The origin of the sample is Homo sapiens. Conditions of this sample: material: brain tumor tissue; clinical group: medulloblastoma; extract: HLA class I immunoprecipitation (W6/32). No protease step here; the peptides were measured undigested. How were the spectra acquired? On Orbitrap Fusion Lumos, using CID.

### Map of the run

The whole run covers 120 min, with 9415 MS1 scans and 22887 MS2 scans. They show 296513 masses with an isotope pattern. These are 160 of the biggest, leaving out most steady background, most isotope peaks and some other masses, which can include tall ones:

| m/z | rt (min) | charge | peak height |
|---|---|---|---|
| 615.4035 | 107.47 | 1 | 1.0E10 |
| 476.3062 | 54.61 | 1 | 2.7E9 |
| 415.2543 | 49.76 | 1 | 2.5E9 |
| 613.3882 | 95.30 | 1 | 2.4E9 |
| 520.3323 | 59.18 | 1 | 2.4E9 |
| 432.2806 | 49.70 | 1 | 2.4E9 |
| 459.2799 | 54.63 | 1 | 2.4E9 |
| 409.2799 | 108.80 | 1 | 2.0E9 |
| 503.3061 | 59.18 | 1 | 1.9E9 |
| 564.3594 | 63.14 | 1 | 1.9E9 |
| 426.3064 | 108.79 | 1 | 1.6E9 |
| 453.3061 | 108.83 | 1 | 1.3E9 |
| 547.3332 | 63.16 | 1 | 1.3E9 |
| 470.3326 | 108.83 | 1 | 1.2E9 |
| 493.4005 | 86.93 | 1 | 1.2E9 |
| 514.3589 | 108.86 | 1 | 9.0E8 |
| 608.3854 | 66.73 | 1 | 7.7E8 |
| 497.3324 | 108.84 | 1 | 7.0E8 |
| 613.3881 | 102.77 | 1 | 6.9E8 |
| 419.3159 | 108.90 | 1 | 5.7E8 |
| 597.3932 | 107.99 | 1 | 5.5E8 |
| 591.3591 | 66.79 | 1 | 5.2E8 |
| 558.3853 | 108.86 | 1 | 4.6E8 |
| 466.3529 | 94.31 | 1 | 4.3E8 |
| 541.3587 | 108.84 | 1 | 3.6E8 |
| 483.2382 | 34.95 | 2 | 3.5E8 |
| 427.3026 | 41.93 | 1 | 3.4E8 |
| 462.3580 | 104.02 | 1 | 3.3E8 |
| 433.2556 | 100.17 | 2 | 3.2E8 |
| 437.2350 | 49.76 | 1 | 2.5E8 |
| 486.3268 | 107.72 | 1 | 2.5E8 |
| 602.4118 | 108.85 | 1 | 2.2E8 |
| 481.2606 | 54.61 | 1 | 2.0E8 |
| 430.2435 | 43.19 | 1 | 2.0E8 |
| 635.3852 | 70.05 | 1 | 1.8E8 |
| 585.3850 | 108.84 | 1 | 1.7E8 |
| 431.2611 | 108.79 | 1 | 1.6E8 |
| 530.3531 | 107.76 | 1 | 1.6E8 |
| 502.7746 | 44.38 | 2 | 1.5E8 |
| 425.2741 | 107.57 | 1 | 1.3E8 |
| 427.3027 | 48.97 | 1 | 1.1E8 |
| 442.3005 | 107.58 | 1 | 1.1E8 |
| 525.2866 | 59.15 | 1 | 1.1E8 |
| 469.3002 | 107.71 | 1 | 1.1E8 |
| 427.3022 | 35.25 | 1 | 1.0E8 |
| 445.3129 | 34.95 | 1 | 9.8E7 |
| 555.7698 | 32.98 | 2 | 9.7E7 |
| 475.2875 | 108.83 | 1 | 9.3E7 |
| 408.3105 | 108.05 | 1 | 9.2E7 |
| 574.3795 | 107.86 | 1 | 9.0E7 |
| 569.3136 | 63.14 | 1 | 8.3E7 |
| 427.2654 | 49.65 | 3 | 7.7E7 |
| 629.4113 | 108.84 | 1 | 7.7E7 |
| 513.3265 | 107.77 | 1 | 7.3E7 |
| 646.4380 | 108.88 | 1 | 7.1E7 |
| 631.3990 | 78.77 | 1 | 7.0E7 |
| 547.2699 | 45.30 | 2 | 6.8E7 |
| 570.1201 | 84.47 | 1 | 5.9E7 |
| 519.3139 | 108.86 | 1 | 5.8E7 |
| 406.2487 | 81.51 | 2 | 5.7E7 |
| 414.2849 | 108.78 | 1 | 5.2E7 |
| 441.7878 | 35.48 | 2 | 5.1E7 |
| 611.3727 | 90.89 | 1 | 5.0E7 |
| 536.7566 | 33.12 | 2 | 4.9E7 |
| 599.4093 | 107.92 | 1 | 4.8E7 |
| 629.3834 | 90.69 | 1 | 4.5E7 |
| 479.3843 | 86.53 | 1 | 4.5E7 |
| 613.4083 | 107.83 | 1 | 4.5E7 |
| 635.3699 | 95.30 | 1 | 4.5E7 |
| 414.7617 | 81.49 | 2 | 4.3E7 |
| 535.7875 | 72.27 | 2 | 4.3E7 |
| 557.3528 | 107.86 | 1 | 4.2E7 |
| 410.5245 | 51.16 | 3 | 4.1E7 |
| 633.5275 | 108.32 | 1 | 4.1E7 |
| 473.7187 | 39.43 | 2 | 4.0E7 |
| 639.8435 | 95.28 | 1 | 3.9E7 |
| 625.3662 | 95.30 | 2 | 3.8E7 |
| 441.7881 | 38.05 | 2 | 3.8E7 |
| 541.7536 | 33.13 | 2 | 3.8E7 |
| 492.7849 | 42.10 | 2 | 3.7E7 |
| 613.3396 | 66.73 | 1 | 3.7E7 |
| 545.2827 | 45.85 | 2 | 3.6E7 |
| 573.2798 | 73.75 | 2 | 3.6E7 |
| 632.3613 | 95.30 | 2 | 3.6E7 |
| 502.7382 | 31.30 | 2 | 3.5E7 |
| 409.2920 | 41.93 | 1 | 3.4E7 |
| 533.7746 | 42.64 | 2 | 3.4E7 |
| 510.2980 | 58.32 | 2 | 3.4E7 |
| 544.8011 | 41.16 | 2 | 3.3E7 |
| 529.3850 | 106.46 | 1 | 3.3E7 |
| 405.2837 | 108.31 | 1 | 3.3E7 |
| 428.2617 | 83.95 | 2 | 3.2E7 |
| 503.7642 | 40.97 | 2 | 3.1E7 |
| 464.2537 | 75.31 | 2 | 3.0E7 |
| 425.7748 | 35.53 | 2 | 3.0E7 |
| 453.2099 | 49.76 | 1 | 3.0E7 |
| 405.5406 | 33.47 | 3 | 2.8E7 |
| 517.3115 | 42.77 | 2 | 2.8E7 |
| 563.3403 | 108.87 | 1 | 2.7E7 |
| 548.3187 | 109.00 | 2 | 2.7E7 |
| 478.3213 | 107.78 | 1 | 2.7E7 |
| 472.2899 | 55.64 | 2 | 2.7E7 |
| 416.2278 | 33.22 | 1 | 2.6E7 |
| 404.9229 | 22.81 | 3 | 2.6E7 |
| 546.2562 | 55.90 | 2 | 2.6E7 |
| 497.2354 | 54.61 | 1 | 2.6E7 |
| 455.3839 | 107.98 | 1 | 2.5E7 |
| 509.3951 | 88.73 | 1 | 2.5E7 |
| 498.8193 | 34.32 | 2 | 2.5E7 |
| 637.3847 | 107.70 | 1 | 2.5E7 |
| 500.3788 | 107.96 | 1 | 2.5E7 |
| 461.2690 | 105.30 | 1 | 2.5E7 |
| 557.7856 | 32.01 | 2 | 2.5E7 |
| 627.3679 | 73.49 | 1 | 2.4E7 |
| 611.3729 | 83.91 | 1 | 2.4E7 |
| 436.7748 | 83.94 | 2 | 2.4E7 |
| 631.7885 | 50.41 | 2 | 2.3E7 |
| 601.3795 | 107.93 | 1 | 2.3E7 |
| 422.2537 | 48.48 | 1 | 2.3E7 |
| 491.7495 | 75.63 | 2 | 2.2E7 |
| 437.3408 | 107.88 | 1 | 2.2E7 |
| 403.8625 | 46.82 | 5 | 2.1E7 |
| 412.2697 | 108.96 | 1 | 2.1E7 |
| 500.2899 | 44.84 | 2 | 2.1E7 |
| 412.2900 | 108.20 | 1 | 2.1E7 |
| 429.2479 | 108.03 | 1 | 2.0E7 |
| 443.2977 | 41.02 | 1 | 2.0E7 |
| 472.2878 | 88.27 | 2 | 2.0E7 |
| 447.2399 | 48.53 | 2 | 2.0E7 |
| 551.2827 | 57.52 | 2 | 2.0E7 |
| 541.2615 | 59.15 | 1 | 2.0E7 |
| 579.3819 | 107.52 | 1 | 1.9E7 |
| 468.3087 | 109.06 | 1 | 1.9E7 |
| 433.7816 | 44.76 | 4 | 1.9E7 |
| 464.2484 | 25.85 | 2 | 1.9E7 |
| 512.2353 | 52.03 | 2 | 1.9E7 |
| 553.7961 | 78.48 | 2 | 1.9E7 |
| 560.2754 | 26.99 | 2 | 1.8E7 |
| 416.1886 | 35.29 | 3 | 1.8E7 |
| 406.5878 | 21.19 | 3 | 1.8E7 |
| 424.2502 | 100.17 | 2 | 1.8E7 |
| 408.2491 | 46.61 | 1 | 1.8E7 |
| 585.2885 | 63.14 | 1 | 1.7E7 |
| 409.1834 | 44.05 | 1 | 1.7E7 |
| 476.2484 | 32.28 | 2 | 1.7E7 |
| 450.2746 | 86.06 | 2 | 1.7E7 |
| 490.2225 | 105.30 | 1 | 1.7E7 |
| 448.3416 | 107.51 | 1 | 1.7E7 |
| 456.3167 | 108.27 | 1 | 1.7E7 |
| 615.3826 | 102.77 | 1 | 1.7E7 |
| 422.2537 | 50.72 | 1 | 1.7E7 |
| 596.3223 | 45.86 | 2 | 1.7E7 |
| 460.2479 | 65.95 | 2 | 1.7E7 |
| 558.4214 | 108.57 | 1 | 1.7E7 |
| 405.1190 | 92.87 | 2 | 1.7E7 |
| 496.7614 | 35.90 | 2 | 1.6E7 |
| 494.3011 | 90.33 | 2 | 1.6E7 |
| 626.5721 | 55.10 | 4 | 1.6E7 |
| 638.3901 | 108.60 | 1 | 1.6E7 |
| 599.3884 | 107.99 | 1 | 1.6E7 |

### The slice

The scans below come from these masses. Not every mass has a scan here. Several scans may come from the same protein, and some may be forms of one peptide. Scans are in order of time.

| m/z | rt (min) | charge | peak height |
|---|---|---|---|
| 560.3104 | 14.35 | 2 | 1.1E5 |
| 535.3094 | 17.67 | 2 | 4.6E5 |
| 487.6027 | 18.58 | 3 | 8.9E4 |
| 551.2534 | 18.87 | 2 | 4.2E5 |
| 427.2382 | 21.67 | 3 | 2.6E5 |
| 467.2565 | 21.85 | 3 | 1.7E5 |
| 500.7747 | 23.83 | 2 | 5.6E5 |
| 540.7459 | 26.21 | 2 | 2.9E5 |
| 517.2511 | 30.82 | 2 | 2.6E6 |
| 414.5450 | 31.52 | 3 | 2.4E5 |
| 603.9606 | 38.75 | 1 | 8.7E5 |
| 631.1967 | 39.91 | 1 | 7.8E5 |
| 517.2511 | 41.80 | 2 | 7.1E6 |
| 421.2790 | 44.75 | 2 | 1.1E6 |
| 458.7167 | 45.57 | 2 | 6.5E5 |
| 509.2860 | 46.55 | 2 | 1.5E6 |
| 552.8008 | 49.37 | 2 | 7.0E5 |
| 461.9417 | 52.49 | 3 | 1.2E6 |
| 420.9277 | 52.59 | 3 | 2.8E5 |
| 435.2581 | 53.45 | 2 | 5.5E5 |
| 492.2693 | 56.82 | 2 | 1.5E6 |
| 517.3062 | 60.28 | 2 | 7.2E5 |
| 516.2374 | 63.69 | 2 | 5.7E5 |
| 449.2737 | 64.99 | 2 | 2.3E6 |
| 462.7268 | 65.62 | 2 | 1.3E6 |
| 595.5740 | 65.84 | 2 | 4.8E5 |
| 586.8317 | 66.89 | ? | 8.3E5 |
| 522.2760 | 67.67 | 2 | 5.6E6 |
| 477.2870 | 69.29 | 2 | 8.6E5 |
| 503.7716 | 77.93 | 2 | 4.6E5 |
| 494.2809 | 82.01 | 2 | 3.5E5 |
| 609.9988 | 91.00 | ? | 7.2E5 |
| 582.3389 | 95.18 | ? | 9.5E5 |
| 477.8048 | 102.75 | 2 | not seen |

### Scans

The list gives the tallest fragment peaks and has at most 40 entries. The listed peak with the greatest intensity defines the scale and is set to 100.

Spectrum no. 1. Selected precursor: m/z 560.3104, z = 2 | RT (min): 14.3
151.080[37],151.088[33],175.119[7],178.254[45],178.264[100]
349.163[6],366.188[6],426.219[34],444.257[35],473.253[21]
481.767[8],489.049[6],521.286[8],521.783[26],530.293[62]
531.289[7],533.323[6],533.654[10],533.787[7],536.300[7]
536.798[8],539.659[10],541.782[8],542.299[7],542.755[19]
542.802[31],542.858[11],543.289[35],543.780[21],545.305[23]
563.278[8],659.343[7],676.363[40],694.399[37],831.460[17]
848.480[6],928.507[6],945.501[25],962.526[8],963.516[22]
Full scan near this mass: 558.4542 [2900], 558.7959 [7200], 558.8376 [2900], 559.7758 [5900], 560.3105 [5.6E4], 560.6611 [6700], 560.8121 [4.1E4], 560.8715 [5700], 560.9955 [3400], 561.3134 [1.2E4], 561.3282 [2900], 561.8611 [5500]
Marked peaks: 175.119 = y1+ +R | 426.219 = y3+ +HN | 563.278 = y4+ +H | 676.363 = y5+ +L | 444.257 = b4+ | 694.399 = b6+ +LH | 831.460 = b7+ +H | 945.501 = b8+ +N | 473.253 = b8++ | 659.343 = y5-NH3+
Proposed sequence: SSLRLHHNR (prob. 99%)
Protein: Eukaryotic translation initiation factor 2-alpha kinase 1 (EIF2AK1, Q9BQI3)

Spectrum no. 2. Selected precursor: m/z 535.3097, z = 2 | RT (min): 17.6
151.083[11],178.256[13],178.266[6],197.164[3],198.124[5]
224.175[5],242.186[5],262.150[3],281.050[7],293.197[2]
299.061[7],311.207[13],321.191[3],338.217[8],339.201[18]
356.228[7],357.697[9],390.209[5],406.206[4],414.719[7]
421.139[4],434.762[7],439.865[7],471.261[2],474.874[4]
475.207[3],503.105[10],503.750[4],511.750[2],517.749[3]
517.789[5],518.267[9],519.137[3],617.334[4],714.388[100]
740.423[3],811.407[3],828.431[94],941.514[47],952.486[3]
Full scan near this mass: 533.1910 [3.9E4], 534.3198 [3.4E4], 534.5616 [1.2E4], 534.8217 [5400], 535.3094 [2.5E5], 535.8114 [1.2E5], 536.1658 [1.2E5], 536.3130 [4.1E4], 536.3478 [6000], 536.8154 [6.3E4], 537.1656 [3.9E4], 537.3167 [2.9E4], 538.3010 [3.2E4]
Marked peaks: 262.150 = y2+ +SR | 390.209 = y3+ +Q | 518.267 = y4+ +Q | 617.334 = y5+ +V | 714.388 = y6+ +P | 357.697 = y6++ | 828.431 = y7+ +N | 414.719 = y7++ | 941.514 = y8+ +I | 471.261 = y8++ | 242.186 = b2+ +KI | 356.228 = b3+ +N | 811.407 = y7-NH3+ | 406.206 = y7-NH3++ | 224.175 = b2-H2O+ | 338.217 = b3-H2O+ | 339.201 = b3-NH3+
Proposed sequence: KINPVQQSR (prob. 99%)
Protein: CREB3 regulatory factor (CREBRF, Q8IUR6)

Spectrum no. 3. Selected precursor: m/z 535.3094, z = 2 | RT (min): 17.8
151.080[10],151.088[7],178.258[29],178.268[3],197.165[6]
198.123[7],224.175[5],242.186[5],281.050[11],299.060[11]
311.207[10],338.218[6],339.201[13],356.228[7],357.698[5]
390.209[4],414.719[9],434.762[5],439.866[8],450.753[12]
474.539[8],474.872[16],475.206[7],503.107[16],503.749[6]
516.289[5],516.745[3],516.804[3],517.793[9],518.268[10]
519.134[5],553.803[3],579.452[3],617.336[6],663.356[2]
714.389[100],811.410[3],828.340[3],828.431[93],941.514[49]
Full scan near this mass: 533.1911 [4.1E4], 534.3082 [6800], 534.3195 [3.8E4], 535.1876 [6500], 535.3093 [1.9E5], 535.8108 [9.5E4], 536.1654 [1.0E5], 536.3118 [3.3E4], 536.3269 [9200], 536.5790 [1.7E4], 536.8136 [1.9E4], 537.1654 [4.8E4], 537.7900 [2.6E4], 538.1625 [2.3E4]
The same precursor as scan 2 and at about the same time. Shared peaks include scan 2's y3+, y4+, y5+, y6+, y6++, y7+, y7++ and y8+.
Marked peaks: 390.209 = y3+ +QSR | 518.268 = y4+ +Q | 617.336 = y5+ +V | 714.389 = y6+ +P | 357.698 = y6++ | 828.431 = y7+ +N | 414.719 = y7++ | 941.514 = y8+ +I | 242.186 = b2+ +KI | 356.228 = b3+ +N | 811.410 = y7-NH3+ | 224.175 = b2-H2O+ | 338.218 = b3-H2O+ | 339.201 = b3-NH3+
Proposed sequence: KINPVQQSR (prob. 99%)
Protein: CREB3 regulatory factor (CREBRF, Q8IUR6)

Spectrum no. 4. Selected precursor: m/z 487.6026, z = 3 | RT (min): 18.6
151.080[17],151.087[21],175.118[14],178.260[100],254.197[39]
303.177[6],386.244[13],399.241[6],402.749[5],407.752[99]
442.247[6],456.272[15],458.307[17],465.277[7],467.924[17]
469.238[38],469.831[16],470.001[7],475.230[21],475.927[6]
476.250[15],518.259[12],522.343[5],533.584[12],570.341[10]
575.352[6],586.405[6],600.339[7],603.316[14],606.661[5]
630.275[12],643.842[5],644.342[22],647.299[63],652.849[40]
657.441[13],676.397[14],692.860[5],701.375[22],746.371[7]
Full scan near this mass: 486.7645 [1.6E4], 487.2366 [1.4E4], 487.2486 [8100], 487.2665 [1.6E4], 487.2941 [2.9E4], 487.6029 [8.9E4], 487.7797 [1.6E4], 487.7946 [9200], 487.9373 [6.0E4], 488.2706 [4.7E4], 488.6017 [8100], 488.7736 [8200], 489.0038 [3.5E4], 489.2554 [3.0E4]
Marked peaks: 175.118 = y1+ +R | 303.177 = y2+ +Q | 407.752 = y6++ | 603.316 = y9++ +MME | 652.849 = y10++ +V | 518.259 = b4+ | 647.299 = b5+ +E | 746.371 = b6+ +V | 643.842 = b10++ | 442.247 = y3-NH3+ | 570.341 = y4-NH3+ | 399.241 = y6-NH3++ | 644.342 = y10-NH3++ | 630.275 = b5-NH3+
Proposed sequence: RVMMEVQKRQR (prob. 99%)
Protein: Mediator of RNA polymerase II transcription subunit 7 (MED7, O43513)

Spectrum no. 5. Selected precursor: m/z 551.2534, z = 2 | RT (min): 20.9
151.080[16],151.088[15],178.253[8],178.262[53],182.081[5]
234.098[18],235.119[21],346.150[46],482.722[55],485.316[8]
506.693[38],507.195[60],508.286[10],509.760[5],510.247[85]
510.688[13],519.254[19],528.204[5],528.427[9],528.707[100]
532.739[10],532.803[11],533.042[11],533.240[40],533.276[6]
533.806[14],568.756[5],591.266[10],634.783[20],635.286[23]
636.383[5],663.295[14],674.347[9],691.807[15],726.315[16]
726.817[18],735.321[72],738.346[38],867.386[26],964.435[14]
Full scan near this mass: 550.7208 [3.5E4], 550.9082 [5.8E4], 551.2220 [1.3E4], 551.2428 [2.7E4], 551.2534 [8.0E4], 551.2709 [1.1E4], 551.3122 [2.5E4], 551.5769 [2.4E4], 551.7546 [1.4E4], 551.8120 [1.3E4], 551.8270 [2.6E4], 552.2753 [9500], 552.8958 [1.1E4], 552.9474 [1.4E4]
Marked peaks: -
Proposed sequence: unidentified

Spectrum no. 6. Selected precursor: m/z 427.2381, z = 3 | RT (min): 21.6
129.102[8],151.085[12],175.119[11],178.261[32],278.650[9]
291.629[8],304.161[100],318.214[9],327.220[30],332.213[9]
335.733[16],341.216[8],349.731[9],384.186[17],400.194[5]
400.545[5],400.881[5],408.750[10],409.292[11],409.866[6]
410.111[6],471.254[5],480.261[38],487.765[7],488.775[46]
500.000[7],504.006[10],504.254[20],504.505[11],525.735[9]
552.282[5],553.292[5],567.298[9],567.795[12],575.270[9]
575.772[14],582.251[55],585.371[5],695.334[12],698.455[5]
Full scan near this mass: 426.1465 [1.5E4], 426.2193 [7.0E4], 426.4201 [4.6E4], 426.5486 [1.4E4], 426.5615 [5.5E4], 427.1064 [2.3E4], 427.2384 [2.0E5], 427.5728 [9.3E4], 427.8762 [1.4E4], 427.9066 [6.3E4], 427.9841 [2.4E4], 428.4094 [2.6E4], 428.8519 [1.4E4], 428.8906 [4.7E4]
Marked peaks: 175.119 = y1+ +R | 304.161 = y2+ +E | 582.251 = y4+ +YD | 291.629 = y4++ | 695.334 = y5+ +L | 585.371 = b5+ | 698.455 = b6+ +L | 349.731 = b6++ | 488.775 = b8++ +YD | 553.292 = b9++ +E | 567.298 = y9-H2O++ | 567.795 = y9-NH3++ | 341.216 = b6-NH3++ | 480.261 = b8-NH3++
Proposed sequence: KQKSILYDER (prob. 90%)
Protein: Proteasome subunit alpha type-2 (PSMA2, P25787)

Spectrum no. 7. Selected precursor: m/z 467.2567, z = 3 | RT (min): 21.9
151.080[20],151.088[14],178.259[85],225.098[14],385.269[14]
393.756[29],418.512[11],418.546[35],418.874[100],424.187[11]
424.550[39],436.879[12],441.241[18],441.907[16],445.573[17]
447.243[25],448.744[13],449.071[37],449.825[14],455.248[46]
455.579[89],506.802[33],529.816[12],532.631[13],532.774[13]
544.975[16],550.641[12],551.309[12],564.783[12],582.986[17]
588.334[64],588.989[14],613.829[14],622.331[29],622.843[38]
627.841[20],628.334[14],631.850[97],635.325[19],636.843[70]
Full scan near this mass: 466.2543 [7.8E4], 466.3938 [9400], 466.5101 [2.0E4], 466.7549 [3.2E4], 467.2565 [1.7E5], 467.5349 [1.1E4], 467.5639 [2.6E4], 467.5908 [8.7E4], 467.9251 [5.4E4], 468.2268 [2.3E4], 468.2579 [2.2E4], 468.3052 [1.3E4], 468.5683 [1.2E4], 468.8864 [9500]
Marked peaks: 393.756 = y6++ | 506.802 = y8++ +PE | 588.334 = y9++ +Y | 631.850 = y10++ +S | 225.098 = b2+ +HS | 622.843 = y10-H2O++
Proposed sequence: HSYPERLVRSR (prob. 90%)
Protein: GTPase-activating protein and VPS9 domain-containing protein 1 (GAPVD1, Q14C86)

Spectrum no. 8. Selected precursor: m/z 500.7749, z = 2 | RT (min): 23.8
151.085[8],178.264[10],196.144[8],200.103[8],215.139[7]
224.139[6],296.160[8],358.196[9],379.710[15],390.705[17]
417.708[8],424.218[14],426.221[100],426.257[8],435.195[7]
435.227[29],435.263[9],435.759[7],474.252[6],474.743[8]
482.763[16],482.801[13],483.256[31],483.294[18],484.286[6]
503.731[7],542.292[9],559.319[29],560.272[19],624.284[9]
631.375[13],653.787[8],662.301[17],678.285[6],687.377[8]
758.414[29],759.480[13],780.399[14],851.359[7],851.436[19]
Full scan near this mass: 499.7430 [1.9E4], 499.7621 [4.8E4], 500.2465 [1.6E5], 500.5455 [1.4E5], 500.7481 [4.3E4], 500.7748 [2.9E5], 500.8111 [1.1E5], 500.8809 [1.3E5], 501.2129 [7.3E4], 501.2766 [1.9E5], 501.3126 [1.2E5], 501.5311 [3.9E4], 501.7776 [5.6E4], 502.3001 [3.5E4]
Marked peaks: 559.319 = y5+ | 687.377 = y6+ +Q | 758.414 = y7+ +A | 379.710 = y7++ | 435.227 = b8++ | 542.292 = y5-NH3+ | 296.160 = b3-H2O+ | 424.218 = b4-H2O+ | 780.399 = b7-H2O+ | 390.705 = b7-H2O++ | 851.436 = b8-H2O+ | 426.221 = b8-H2O++ | 215.139 = a2+ | 200.103 = internal AQ
Proposed sequence: EIAQKNNAL (prob. 99%)
Protein: Myosin-11 (MYH11, P35749)

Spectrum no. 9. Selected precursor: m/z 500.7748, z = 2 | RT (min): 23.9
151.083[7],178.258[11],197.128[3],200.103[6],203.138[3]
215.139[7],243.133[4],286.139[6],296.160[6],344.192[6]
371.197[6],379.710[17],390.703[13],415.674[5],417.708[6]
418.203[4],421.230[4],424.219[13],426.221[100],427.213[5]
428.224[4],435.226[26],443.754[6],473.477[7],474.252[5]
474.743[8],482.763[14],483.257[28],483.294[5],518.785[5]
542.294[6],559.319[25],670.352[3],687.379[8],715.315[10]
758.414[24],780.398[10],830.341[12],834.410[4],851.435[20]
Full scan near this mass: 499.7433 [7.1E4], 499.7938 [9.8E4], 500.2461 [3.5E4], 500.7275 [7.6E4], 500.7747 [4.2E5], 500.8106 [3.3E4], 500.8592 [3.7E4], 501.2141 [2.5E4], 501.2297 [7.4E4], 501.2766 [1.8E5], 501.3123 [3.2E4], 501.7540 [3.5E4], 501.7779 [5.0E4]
Same precursor as scan 8 and at about the same time. Shared peaks include scan 8's b8++, y5+, y6+, y7+ and y7++.
Marked peaks: 203.138 = y2+ +AL | 559.319 = y5+ +KNN | 687.379 = y6+ +Q | 344.192 = y6++ | 758.414 = y7+ +A | 379.710 = y7++ | 243.133 = b2+ +EI | 435.226 = b8++ | 542.294 = y5-NH3+ | 670.352 = y6-NH3+ | 371.197 = y7-NH3++ | 296.160 = b3-H2O+ | 424.219 = b4-H2O+ | 780.398 = b7-H2O+ | 390.703 = b7-H2O++ | 851.435 = b8-H2O+ | 426.221 = b8-H2O++ | 215.139 = a2+ | 200.103 = internal AQ | 428.224 = internal KNNA
Proposed sequence: EIAQKNNAL (prob. 99%)
Protein: Myosin-11 (MYH11, P35749)

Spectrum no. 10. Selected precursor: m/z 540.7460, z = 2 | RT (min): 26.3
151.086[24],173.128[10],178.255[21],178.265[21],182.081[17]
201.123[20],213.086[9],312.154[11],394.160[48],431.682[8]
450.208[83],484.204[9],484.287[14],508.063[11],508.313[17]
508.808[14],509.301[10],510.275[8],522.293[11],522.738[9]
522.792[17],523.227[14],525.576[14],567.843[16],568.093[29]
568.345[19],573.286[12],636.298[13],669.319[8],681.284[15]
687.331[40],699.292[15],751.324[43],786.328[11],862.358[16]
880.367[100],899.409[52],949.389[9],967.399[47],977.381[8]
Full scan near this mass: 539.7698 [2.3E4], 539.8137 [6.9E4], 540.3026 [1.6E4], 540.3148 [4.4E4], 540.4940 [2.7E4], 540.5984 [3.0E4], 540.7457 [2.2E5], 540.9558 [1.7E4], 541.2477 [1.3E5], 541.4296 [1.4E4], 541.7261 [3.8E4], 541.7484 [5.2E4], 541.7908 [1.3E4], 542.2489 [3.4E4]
Marked peaks: 182.081 = y1+ +Y | 394.160 = y3+ +PD | 636.298 = y5+ +KN | 751.324 = y6+ +D | 880.367 = y7+ +E | 967.399 = y8+ +S | 484.204 = y8++ | 201.123 = b2+ +IS | 573.286 = b5+ +EDK | 687.331 = b6+ +N | 899.409 = b8+ +PD | 450.208 = b8++ | 862.358 = y7-H2O+ | 431.682 = y7-H2O++ | 949.389 = y8-H2O+ | 312.154 = b3-H2O+ | 669.319 = b6-H2O+ | 173.128 = a2+ | 213.086 = internal PD
Proposed sequence: ISEDKNPDY (prob. 99%)
Protein: Junction plakoglobin (JUP, P14923)

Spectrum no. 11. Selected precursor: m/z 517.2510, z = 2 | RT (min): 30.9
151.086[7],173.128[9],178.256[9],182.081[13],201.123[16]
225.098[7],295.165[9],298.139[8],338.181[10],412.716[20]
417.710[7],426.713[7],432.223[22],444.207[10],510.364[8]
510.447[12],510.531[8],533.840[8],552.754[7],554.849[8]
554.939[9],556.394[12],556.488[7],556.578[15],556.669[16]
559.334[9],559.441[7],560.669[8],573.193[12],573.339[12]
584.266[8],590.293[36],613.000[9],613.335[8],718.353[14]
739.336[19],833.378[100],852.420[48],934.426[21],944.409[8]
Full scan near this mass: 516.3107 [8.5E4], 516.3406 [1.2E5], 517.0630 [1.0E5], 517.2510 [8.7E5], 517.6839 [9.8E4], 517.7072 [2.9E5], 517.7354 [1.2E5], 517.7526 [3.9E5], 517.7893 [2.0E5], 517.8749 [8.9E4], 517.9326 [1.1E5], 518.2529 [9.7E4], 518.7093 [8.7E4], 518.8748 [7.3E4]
Marked peaks: 182.081 = y1+ +Y | 295.165 = y2+ +L | 432.223 = y3+ +H | 590.293 = y5+ +TG | 934.426 = y8+ +SQE | 444.207 = b4+ | 739.336 = b7+ +TGH | 852.420 = b8+ +L | 426.713 = b8++ | 298.139 = b3-NH3+ | 584.266 = b6-H2O+ | 417.710 = b8-H2O++
Proposed sequence: VSQETGHLY (prob. 95%)
Protein: Contactin-3 (CNTN3, Q9P232)

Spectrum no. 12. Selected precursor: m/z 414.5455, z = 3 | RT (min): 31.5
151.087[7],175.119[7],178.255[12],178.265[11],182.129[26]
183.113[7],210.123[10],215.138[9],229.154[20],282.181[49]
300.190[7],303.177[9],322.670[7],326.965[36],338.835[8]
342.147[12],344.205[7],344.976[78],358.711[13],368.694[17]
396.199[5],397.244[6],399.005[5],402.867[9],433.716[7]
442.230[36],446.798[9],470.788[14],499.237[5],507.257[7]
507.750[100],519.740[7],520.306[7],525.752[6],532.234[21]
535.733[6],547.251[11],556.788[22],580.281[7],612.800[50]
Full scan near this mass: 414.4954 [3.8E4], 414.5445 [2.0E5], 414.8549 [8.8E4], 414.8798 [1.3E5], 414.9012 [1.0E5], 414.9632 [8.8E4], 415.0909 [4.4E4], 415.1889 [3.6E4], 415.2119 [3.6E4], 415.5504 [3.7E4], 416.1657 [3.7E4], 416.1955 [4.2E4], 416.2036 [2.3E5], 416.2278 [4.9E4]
Marked peaks: 175.119 = y1+ +R | 303.177 = y2+ +Q | 580.281 = y4+ +NY | 368.694 = y5++ +R | 442.230 = y6++ +F | 507.750 = y7++ +M | 338.835 = y7+++ | 433.716 = y6-NH3++ | 499.237 = y7-NH3++ | 210.123 = b2-H2O+ | 342.147 = b3-NH3+ | 322.670 = b5-H2O++
Proposed sequence: QVMFRNYQR (prob. 99%)
Protein: Chromodomain-helicase-DNA-binding protein 4 (CHD4, Q14839)

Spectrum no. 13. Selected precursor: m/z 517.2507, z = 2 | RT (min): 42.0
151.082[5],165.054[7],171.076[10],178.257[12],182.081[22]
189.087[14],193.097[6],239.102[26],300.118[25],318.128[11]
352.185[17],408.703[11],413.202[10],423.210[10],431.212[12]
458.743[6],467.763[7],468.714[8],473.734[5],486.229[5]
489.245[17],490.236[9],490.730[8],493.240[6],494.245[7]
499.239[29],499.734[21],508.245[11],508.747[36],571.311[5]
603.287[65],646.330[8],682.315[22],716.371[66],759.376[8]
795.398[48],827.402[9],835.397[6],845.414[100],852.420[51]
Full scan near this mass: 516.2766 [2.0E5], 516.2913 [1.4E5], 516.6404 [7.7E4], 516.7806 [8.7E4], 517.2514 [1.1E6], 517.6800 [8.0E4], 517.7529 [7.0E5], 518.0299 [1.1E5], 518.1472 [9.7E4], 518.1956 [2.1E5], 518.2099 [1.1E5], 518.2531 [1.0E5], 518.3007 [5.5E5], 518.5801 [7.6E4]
Marked peaks: 182.081 = y1+ +Y | 239.102 = y2+ +G | 352.185 = y3+ +L | 489.245 = y4+ +H | 603.287 = y5+ +N | 716.371 = y6+ +L | 845.414 = y7+ +E | 423.210 = y7++ | 473.734 = y8++ +T | 189.087 = b2+ +ST | 318.128 = b3+ +E | 431.212 = b4+ +L | 682.315 = b6+ +NH | 795.398 = b7+ +L | 852.420 = b8+ +G | 827.402 = y7-H2O+ | 171.076 = b2-H2O+ | 300.118 = b3-H2O+ | 413.202 = b4-H2O+ | 835.397 = b8-NH3+ | 508.245 = prec-H2O++
Proposed sequence: STELNHLGY (prob. 99%)
Protein: Mitochondrial Rho GTPase 2 (RHOT2, Q8IXI1)

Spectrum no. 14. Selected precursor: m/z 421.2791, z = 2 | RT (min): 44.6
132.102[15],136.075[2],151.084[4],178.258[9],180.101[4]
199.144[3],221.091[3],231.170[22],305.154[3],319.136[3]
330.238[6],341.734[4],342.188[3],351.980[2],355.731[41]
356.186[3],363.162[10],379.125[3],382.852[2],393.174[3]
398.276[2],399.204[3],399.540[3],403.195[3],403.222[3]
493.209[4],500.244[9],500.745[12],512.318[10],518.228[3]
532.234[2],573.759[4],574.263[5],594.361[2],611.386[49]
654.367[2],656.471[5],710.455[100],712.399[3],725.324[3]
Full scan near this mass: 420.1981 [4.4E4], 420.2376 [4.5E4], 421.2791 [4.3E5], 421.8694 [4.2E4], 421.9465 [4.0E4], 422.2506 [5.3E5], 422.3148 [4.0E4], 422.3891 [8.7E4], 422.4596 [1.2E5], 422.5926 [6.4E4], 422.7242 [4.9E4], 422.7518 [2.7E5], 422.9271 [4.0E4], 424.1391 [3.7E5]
Marked peaks: 132.102 = y1+ +L | 231.170 = y2+ +V | 330.238 = y3+ +V | 656.471 = y6+ +KVV | 512.318 = b5+ | 611.386 = b6+ +V | 710.455 = b7+ +V | 355.731 = b7++ | 594.361 = b6-NH3+ | 199.144 = internal VV | 398.276 = internal AKVV
Proposed sequence: NAKVVVVL (prob. 95%)
Protein: Stromal cell-derived factor 1 (CXCL12, P48061)

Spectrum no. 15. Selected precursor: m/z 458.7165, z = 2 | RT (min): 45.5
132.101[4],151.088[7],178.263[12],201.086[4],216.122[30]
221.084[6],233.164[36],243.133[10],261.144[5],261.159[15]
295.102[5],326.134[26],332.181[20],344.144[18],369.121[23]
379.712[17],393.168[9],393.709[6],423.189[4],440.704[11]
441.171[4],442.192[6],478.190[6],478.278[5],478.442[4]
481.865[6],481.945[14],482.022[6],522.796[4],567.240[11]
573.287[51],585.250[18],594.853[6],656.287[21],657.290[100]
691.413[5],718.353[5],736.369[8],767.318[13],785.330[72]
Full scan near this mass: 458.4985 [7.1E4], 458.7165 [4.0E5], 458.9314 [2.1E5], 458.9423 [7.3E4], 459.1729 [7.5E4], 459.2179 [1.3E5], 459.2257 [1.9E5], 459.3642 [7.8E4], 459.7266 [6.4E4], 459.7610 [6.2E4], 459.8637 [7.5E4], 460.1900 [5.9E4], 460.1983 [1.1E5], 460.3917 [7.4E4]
Marked peaks: 132.101 = y1+ +L | 261.144 = y2+ +E | 332.181 = y3+ +A | 573.287 = y6+ +PGS | 344.144 = b3+ +EVD | 585.250 = b6+ +PGS | 656.287 = b7+ +A | 785.330 = b8+ +E | 243.133 = y2-H2O+ | 326.134 = b3-H2O+ | 423.189 = b4-H2O+ | 567.240 = b6-H2O+ | 767.318 = b8-H2O+ | 201.086 = internal AE | 442.192 = internal PGSAE
Proposed sequence: EVDPGSAEL (prob. 99%)
Protein: Fatty acid synthase (FASN, P49327)

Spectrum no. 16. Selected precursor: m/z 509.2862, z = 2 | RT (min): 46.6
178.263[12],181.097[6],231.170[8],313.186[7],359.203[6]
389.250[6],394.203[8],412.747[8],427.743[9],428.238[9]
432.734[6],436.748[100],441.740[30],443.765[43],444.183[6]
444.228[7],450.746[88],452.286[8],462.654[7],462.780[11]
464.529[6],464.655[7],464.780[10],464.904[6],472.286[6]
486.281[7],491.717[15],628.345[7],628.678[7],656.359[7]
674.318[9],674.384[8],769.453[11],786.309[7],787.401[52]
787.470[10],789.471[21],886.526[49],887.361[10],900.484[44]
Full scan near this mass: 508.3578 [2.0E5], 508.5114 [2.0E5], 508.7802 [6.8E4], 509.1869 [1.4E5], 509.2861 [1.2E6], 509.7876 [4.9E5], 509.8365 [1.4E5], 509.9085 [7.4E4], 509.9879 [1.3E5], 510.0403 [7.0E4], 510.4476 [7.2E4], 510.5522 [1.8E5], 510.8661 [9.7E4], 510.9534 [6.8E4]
Marked peaks: 231.170 = y2+ +IV | 789.471 = y7+ | 886.526 = y8+ +P | 443.765 = y8++ | 444.228 = b4+ | 674.318 = b6+ +TE | 787.401 = b7+ +L | 394.203 = b7++ | 900.484 = b8+ +I | 450.746 = b8++ | 441.740 = b8-H2O++ | 313.186 = internal PSK | 656.359 = internal PSKTEL
Proposed sequence: MPSKTELIV (prob. 99%)
Protein: Chromodomain-helicase-DNA-binding protein 4 (CHD4, Q14839)

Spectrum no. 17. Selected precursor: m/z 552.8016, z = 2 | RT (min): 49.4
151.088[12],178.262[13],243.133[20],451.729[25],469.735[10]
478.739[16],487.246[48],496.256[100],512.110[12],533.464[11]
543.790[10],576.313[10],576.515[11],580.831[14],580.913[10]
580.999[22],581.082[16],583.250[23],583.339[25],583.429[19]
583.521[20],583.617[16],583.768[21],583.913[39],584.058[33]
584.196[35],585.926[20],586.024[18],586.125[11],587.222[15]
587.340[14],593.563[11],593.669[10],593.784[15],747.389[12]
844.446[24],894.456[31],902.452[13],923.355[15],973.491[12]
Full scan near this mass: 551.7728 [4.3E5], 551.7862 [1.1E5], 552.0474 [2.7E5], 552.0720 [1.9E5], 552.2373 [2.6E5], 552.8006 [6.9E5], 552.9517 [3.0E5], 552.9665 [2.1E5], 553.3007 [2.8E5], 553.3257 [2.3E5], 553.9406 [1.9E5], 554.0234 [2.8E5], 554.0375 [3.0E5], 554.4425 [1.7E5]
Marked peaks: 747.389 = y6+ | 894.456 = y7+ +F | 496.256 = y8++ +P | 844.446 = b7+ | 973.491 = b8+ +E | 487.246 = b8++ | 243.133 = y2-H2O+ | 478.739 = b8-NH3++ | 543.790 = prec-H2O++
Proposed sequence: LPFKETQEL (prob. 99%)
Protein: CREB3 regulatory factor (CREBRF, Q8IUR6)

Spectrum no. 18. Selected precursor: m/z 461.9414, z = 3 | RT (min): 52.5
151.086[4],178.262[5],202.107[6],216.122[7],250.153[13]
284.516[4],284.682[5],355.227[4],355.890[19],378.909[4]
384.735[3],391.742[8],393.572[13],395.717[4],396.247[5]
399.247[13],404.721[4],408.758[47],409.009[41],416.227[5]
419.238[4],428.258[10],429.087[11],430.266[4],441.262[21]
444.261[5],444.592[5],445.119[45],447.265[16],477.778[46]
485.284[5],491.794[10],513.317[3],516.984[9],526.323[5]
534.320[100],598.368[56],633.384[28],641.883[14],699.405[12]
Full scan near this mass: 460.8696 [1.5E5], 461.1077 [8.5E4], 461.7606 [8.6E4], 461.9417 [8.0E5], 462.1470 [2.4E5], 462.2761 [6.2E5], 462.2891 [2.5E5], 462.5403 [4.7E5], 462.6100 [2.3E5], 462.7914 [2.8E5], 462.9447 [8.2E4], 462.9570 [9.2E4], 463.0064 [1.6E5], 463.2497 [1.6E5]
Marked peaks: 396.247 = y6++ | 477.778 = y7++ +Y | 534.320 = y8++ +L | 598.368 = y9++ +K | 399.247 = y9+++ | 641.883 = y10++ +S | 428.258 = y10+++ | 430.266 = b4+
Proposed sequence: TSKLYSLLFRR (prob. 99%)
Protein: Cytochrome b-c1 complex subunit 9 (UQCR10, Q9UDW1)

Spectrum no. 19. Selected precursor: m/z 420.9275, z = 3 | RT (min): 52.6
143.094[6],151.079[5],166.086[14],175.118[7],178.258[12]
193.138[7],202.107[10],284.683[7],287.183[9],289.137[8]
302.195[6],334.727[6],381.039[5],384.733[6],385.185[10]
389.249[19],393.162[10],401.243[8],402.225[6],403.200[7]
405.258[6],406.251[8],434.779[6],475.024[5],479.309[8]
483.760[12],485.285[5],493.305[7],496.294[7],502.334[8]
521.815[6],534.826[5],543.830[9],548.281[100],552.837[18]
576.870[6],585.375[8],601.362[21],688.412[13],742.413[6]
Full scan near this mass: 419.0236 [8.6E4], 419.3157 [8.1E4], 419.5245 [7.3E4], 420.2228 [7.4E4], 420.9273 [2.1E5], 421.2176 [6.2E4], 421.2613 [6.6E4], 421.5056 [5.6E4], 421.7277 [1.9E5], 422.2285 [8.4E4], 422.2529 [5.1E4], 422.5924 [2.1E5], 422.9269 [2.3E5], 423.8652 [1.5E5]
Marked peaks: 175.118 = y1+ +R | 389.249 = y3+ +LT | 502.334 = y4+ +I | 688.412 = y5+ +W | 496.294 = y7++ +FR | 552.837 = y8++ +L | 287.183 = b4++ | 493.305 = b7++ +WIL | 543.830 = b8++ +T | 742.413 = b5-NH3+ | 534.826 = b8-H2O++
Proposed sequence: RLFRWILTR (prob. 99%)
Protein: Myosin-11 (MYH11, P35749)

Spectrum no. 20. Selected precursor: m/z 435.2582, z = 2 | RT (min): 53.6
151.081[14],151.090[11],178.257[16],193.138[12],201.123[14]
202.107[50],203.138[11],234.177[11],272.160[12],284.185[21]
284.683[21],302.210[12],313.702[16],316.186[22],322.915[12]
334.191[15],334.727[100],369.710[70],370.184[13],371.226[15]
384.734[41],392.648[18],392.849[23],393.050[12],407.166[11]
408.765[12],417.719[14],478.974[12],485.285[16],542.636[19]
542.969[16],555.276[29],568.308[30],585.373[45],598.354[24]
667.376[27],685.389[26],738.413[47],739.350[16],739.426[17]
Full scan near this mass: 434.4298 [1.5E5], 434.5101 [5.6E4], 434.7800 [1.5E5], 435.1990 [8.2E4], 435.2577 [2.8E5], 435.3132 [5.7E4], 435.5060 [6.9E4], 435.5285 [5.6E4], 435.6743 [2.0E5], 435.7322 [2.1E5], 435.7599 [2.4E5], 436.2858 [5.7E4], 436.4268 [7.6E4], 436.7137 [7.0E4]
Marked peaks: 203.138 = y2+ +AL | 302.210 = y3+ +V | 598.354 = y6+ +PAQ | 201.123 = b2+ +TV | 272.160 = b3+ +A | 568.308 = b6+ +PAQ | 667.376 = b7+ +V | 738.413 = b8+ +A
Proposed sequence: TVAPAQVAL (prob. 99%)
Protein: Mesoderm induction early response protein 2 (MIER2, Q8N344)

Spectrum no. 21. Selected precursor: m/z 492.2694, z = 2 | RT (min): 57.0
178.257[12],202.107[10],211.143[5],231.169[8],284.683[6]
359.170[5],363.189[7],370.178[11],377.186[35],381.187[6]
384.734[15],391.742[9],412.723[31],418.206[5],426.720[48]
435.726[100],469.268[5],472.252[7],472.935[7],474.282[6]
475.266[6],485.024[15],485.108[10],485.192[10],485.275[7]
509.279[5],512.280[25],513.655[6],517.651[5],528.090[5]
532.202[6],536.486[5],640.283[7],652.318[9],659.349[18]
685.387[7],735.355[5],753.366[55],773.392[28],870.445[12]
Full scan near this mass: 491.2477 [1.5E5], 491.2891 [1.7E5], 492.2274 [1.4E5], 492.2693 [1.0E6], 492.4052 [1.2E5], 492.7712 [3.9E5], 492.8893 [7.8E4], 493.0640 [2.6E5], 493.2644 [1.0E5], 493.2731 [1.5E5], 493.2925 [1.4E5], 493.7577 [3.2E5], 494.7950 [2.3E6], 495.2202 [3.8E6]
Marked peaks: 231.169 = y2+ +VL | 512.280 = y5+ +GSH | 659.349 = y6+ +F | 773.392 = y7+ +N | 870.445 = y8+ +P | 435.726 = y8++ | 211.143 = b2+ +LP | 472.252 = b4+ +NF | 753.366 = b7+ +GSH | 377.186 = b7++ | 426.720 = b8++ +V | 735.355 = b7-H2O+ | 418.206 = b8-NH3++ | 359.170 = internal PNF | 381.187 = internal GSHV | 640.283 = internal PNFGSH
Proposed sequence: LPNFGSHVL (prob. 99%)
Protein: GTPase-activating protein and VPS9 domain-containing protein 1 (GAPVD1, Q14C86)

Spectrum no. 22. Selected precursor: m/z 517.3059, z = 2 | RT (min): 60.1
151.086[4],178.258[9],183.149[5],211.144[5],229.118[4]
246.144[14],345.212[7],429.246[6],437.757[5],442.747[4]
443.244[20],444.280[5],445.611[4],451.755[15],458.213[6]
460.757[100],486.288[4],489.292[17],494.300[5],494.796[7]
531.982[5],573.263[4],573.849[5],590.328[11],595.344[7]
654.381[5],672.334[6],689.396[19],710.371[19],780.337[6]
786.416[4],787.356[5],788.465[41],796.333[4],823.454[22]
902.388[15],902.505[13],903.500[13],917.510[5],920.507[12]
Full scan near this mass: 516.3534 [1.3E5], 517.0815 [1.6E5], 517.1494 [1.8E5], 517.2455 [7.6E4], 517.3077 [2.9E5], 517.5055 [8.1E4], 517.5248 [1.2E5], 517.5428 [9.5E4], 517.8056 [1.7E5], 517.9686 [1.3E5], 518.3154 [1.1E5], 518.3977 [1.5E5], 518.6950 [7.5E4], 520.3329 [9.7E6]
Marked peaks: 246.144 = y2+ +NL | 345.212 = y3+ +V | 444.280 = y4+ +V | 920.507 = y8+ | 460.757 = y8++ | 211.144 = b2+ +LP | 590.328 = b5+ +HEI | 689.396 = b6+ +V | 788.465 = b7+ +V | 902.505 = b8+ +N | 451.755 = b8++ | 229.118 = y2-NH3+ | 903.500 = y8-NH3+ | 442.747 = b8-H2O++ | 443.244 = b8-NH3++ | 183.149 = a2+
Proposed sequence: LPHEIVVNL (prob. 99%)
Protein: Midasin (MDN1, Q9NU22)

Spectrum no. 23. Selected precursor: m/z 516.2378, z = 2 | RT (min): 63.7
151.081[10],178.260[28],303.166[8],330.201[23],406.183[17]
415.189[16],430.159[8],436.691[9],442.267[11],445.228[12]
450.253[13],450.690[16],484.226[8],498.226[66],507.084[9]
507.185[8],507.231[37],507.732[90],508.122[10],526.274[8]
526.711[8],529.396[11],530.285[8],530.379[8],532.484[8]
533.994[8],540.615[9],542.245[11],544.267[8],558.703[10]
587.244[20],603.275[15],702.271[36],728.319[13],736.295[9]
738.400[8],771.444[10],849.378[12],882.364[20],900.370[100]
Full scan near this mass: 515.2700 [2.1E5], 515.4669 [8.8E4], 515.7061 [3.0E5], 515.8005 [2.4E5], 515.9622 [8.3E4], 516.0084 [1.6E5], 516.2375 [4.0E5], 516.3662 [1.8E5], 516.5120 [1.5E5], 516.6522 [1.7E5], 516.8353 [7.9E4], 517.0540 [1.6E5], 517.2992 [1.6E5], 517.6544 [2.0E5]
Marked peaks: 330.201 = y3+ +PTL | 445.228 = y4+ +D | 587.244 = b5+ | 702.271 = b6+ +D | 900.370 = b8+ +PT | 542.245 = y5-H2O+ | 728.319 = y6-H2O+ | 882.364 = b8-H2O+ | 507.231 = prec-H2O++
Proposed sequence: SPTWDDPTL (prob. 90%)
Protein: G-protein coupled receptor family C group 5 member C (GPRC5C, Q9NQ84)

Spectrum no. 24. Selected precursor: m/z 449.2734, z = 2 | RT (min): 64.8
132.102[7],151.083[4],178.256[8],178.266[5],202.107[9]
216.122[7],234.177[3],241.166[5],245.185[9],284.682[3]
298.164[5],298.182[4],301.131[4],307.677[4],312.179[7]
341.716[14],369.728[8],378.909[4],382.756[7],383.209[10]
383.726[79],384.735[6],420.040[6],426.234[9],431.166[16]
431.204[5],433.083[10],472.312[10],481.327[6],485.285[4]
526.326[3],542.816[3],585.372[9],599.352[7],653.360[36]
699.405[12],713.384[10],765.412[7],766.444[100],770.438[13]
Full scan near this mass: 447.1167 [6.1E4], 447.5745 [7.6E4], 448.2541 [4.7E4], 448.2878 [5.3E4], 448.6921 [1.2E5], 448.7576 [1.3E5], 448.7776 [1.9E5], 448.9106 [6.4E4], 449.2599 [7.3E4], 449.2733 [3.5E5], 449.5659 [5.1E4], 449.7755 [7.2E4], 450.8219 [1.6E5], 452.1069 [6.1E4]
Marked peaks: 132.102 = y1+ +L | 245.185 = y2+ +I | 472.312 = y4+ +LN | 426.234 = b5+ | 653.360 = b7+ +LN | 766.444 = b8+ +I
Proposed sequence: GIGPTLNIL (prob. 55%); else LPNTQVLL (prob. 5%); else TPAGVQVIL (prob. 5%)
Different peptides fit this precursor.

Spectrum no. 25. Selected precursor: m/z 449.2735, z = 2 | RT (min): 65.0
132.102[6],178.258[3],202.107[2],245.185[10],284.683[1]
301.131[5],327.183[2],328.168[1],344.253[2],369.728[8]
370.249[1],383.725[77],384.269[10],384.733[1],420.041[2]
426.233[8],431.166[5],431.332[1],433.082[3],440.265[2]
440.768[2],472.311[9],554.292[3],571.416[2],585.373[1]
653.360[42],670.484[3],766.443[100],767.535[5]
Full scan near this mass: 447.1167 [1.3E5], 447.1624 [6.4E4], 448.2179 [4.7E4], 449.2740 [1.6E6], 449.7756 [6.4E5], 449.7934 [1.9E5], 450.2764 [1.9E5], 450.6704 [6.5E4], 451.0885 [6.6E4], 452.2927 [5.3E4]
Marked peaks: 132.102 = y1+ +L | 245.185 = y2+ +L | 344.253 = y3+ +V | 472.311 = y4+ +Q | 426.233 = b4+ | 554.292 = b5+ +Q | 653.360 = b6+ +V | 766.443 = b7+ +L | 440.265 = prec-H2O++
Proposed sequence: LPNTQVLL (prob. 35%); else TPAGVQVIL (prob. 30%); else QPTVQVLL (prob. 25%)
Different peptides fit this precursor.
Protein: Glutamine and serine-rich protein 1 (QSER1, Q2KHR3), if the peptide is right

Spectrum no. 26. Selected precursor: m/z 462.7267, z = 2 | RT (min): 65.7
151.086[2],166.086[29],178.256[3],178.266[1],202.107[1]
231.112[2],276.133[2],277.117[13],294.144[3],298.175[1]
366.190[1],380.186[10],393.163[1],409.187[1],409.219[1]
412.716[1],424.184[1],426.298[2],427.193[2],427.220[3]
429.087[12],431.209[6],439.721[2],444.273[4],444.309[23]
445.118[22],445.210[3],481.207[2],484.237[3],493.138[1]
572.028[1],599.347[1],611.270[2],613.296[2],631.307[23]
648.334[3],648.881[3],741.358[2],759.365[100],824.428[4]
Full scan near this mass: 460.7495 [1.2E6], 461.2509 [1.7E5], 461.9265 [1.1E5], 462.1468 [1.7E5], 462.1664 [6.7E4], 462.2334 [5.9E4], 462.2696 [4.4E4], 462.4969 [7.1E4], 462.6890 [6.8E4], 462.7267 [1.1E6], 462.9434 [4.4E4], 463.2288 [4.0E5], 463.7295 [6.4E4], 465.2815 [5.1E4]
Marked peaks: 166.086 = y1+ +F | 294.144 = y2+ +Q | 298.175 = b3+ +VPT | 427.220 = b4+ +E | 484.237 = b5+ +G | 631.307 = b6+ +F | 759.365 = b7+ +Q | 276.133 = y2-H2O+ | 277.117 = y2-NH3+ | 424.184 = y3-NH3+ | 481.207 = y4-NH3+ | 613.296 = b6-H2O+ | 741.358 = b7-H2O+
Proposed sequence: VPTEGFQF (prob. 98%)
Protein: Importin subunit alpha-3 (KPNA4, O00629)

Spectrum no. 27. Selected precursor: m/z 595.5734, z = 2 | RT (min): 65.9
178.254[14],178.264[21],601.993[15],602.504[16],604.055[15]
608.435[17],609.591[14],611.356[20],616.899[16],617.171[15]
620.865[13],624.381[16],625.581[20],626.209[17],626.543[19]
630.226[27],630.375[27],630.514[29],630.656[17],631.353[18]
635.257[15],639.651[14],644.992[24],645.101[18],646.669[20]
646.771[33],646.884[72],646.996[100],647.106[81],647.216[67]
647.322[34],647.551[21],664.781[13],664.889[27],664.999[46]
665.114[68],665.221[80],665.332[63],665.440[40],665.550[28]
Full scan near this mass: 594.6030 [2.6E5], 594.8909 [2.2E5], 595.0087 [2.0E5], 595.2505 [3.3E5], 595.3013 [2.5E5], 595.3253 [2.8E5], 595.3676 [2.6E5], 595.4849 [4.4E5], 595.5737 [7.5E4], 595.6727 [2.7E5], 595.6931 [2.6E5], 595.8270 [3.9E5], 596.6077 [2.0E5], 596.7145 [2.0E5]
Marked peaks: -
Proposed sequence: no peptide assigned

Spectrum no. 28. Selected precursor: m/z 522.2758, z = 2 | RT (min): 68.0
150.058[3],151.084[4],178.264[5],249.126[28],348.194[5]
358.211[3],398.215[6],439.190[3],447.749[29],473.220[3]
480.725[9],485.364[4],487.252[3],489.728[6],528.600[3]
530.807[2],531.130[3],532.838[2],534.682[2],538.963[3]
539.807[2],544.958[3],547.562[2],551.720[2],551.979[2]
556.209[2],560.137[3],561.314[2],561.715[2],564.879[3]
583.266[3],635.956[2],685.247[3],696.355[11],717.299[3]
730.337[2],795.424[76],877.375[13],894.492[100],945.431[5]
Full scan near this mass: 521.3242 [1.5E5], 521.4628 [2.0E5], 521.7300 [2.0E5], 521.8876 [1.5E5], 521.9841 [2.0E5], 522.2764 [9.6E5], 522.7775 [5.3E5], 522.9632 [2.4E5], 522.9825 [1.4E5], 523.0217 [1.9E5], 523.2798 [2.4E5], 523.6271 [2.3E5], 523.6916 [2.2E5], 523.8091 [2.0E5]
Marked peaks: 150.058 = y1+ +M | 249.126 = y2+ +V | 348.194 = y3+ +V | 583.266 = b5+ | 696.355 = b6+ +I | 795.424 = b7+ +V | 894.492 = b8+ +V
Proposed sequence: IPDEQIVVM (prob. 99%)
Protein: Legumain (LGMN, Q99538)
Likely interfering peptide: FPIEAGDM[Oxidation]F (2+), giving 358.211 = b3+ | 487.252 = b4+ | 556.209 = y5+ | 685.247 = y6+ | 730.337 = b7+ | 877.375 = b8+

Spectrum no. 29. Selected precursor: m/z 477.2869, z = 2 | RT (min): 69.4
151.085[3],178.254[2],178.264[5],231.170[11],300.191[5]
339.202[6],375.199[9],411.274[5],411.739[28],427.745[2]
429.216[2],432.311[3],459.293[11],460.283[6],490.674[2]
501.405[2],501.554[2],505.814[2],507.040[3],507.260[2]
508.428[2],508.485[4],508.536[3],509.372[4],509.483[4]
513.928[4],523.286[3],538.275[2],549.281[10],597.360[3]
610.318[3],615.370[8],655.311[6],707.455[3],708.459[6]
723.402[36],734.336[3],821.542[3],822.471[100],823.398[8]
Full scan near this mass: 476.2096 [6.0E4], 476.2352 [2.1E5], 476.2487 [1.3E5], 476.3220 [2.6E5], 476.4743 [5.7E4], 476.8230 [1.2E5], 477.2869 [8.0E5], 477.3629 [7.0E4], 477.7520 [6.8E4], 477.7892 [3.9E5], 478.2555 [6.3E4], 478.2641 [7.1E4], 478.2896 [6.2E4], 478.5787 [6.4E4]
Marked peaks: 231.170 = y2+ +VL | 615.370 = y6+ | 339.202 = b3+ +LPQ | 523.286 = b5+ +PS | 610.318 = b6+ +S | 723.402 = b7+ +I | 822.471 = b8+ +V | 597.360 = y6-H2O+ | 300.191 = internal SIV
Proposed sequence: LPQPSSIVL (prob. 99%)
Protein: Zinc finger CCHC domain-containing protein 8 (ZCCHC8, Q6NZY4)

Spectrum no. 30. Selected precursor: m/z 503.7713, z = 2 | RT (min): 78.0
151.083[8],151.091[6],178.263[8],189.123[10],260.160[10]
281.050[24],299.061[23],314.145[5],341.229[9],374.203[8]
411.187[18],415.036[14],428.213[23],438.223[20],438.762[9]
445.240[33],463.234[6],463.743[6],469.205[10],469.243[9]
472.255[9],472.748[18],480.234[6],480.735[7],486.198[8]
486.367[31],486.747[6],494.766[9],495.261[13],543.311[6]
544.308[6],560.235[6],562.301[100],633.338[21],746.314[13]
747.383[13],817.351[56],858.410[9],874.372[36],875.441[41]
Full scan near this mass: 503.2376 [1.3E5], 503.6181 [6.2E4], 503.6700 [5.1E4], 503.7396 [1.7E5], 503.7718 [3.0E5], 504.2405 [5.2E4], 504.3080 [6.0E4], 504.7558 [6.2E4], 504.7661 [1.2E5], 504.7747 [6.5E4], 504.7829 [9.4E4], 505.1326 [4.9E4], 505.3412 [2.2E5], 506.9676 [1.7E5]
Marked peaks: 260.160 = y2+ +QL | 374.203 = y3+ +N | 445.240 = y4+ +A | 544.308 = y5+ +V | 463.234 = b4+ | 562.301 = b5+ +V | 633.338 = b6+ +A | 747.383 = b7+ +N | 875.441 = b8+ +Q | 428.213 = y4-NH3+ | 858.410 = b8-NH3+ | 494.766 = prec-H2O++ | 495.261 = prec-NH3++ | 314.145 = internal ANQ
Proposed sequence: FPFAVANQL (prob. 98%)
Protein: Eukaryotic translation initiation factor 2-alpha kinase 1 (EIF2AK1, Q9BQI3)
Likely interfering peptide: FPAEDWAGL (2+), giving 189.123 = y2+ | 560.235 = b5+ | 746.314 = b6+ | 817.351 = b7+ | 874.372 = b8+

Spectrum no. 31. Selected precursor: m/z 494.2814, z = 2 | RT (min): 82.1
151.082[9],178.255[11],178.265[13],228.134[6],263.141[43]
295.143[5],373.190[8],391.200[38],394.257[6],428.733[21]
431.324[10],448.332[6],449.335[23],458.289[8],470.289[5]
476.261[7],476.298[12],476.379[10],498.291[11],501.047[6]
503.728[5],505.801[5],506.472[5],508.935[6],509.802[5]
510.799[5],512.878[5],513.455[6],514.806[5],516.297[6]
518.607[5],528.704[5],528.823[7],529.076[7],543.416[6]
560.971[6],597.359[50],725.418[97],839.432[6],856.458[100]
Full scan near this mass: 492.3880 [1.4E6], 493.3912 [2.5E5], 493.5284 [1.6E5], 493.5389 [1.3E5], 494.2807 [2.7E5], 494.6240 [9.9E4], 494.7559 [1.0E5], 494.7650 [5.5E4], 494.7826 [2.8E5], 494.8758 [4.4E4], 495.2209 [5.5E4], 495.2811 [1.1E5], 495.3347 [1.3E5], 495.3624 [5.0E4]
Marked peaks: 263.141 = y2+ +ML | 391.200 = y3+ +Q | 498.291 = b5+ | 597.359 = b6+ +V | 725.418 = b7+ +Q | 856.458 = b8+ +M | 373.190 = y3-H2O+ | 839.432 = b8-NH3+ | 228.134 = internal VQ
Proposed sequence: LPSSIVQML (prob. 80%)
Protein: Proline-rich protein 5-like (PRR5L, Q6MZQ0), if the peptide is right

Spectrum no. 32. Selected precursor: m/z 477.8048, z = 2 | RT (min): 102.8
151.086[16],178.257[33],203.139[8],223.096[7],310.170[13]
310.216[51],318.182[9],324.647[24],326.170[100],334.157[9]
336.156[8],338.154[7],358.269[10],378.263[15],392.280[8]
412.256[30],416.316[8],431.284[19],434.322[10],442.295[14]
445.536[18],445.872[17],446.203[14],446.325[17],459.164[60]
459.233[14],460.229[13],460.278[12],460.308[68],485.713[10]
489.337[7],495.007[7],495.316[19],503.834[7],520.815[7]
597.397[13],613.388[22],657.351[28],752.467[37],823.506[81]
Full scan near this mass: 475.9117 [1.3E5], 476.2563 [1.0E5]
Marked peaks: 203.139 = y2+ +AL | 597.397 = y6+ | 752.467 = b7+ | 823.506 = b8+ +A
Proposed sequence: FPLAPLLAL (prob. 90%)
Protein: Anoctamin-6 (ANO6, Q4KMQ2) (or a close relative)

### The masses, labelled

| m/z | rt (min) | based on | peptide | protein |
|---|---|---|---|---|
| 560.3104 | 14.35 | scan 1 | SSLRLHHNR | EIF2AK1 |
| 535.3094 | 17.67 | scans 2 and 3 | KINPVQQSR | CREBRF |
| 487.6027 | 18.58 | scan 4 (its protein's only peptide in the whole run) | RVMMEVQKRQR | MED7 (rests on one peptide) |
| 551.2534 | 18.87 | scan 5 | unknown | - |
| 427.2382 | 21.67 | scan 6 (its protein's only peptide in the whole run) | KQKSILYDER | PSMA2 (rests on one peptide) |
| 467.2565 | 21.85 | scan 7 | HSYPERLVRSR | GAPVD1 |
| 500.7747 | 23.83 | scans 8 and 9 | EIAQKNNAL | MYH11 |
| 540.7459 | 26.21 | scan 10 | ISEDKNPDY | JUP |
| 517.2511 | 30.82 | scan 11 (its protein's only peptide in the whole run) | VSQETGHLY | CNTN3 (rests on one peptide) |
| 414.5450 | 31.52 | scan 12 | QVMFRNYQR | CHD4 |
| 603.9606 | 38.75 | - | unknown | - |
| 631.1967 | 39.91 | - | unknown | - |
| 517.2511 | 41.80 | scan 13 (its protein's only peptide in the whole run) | STELNHLGY | RHOT2 (rests on one peptide) |
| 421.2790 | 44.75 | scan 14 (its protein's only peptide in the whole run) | NAKVVVVL | CXCL12 (rests on one peptide) |
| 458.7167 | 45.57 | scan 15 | EVDPGSAEL | FASN |
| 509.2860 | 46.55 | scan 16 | MPSKTELIV | CHD4 |
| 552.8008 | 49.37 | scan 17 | LPFKETQEL | CREBRF |
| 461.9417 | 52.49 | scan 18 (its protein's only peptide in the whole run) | TSKLYSLLFRR | UQCR10 (rests on one peptide) |
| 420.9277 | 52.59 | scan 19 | RLFRWILTR | MYH11 |
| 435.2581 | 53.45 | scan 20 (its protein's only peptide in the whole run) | TVAPAQVAL | MIER2 (rests on one peptide) |
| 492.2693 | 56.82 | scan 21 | LPNFGSHVL | GAPVD1 |
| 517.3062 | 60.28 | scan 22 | LPHEIVVNL | MDN1 |
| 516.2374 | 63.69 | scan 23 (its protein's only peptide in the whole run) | SPTWDDPTL | GPRC5C (rests on one peptide) |
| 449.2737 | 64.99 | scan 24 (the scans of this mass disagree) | GIGPTLNIL (uncertain) | - |
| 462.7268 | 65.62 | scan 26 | VPTEGFQF | KPNA4 |
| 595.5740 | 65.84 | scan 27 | unknown | - |
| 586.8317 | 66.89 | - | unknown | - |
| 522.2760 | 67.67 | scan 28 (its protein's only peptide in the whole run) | IPDEQIVVM | LGMN (rests on one peptide) |
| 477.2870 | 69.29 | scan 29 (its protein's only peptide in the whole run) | LPQPSSIVL | ZCCHC8 (rests on one peptide) |
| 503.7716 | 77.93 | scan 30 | FPFAVANQL | EIF2AK1 |
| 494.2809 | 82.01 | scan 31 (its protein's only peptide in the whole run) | LPSSIVQML (uncertain) | PRR5L, if the peptide is right (rests on one peptide) |
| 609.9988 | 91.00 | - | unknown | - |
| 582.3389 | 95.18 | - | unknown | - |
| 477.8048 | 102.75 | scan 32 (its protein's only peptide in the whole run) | FPLAPLLAL | ANO6 (or a close relative) (rests on one peptide) |

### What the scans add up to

- Scans 1 and 30: 2 peptides of Eukaryotic translation initiation factor 2-alpha kinase 1 (EIF2AK1, Q9BQI3). These scans cover residues 59-67 and 114-122 of its 630 residues.
- Scans 2, 3 and 17: 2 peptides of CREB3 regulatory factor (CREBRF, Q8IUR6). These scans cover residues 241-249 and 290-298 of its 639 residues.
- Scans 7 and 21: 2 peptides of GTPase-activating protein and VPS9 domain-containing protein 1 (GAPVD1, Q14C86). These scans cover residues 871-879 and 891-901 of its 1478 residues.
- Scans 8, 9 and 19: 2 peptides of Myosin-11 (MYH11, P35749). These scans cover residues 431-439 and 1102-1110 of its 1972 residues.
- Scans 12 and 16: 2 peptides of Chromodomain-helicase-DNA-binding protein 4 (CHD4, Q14839). These scans cover residues 568-576 and 966-974 of its 1912 residues.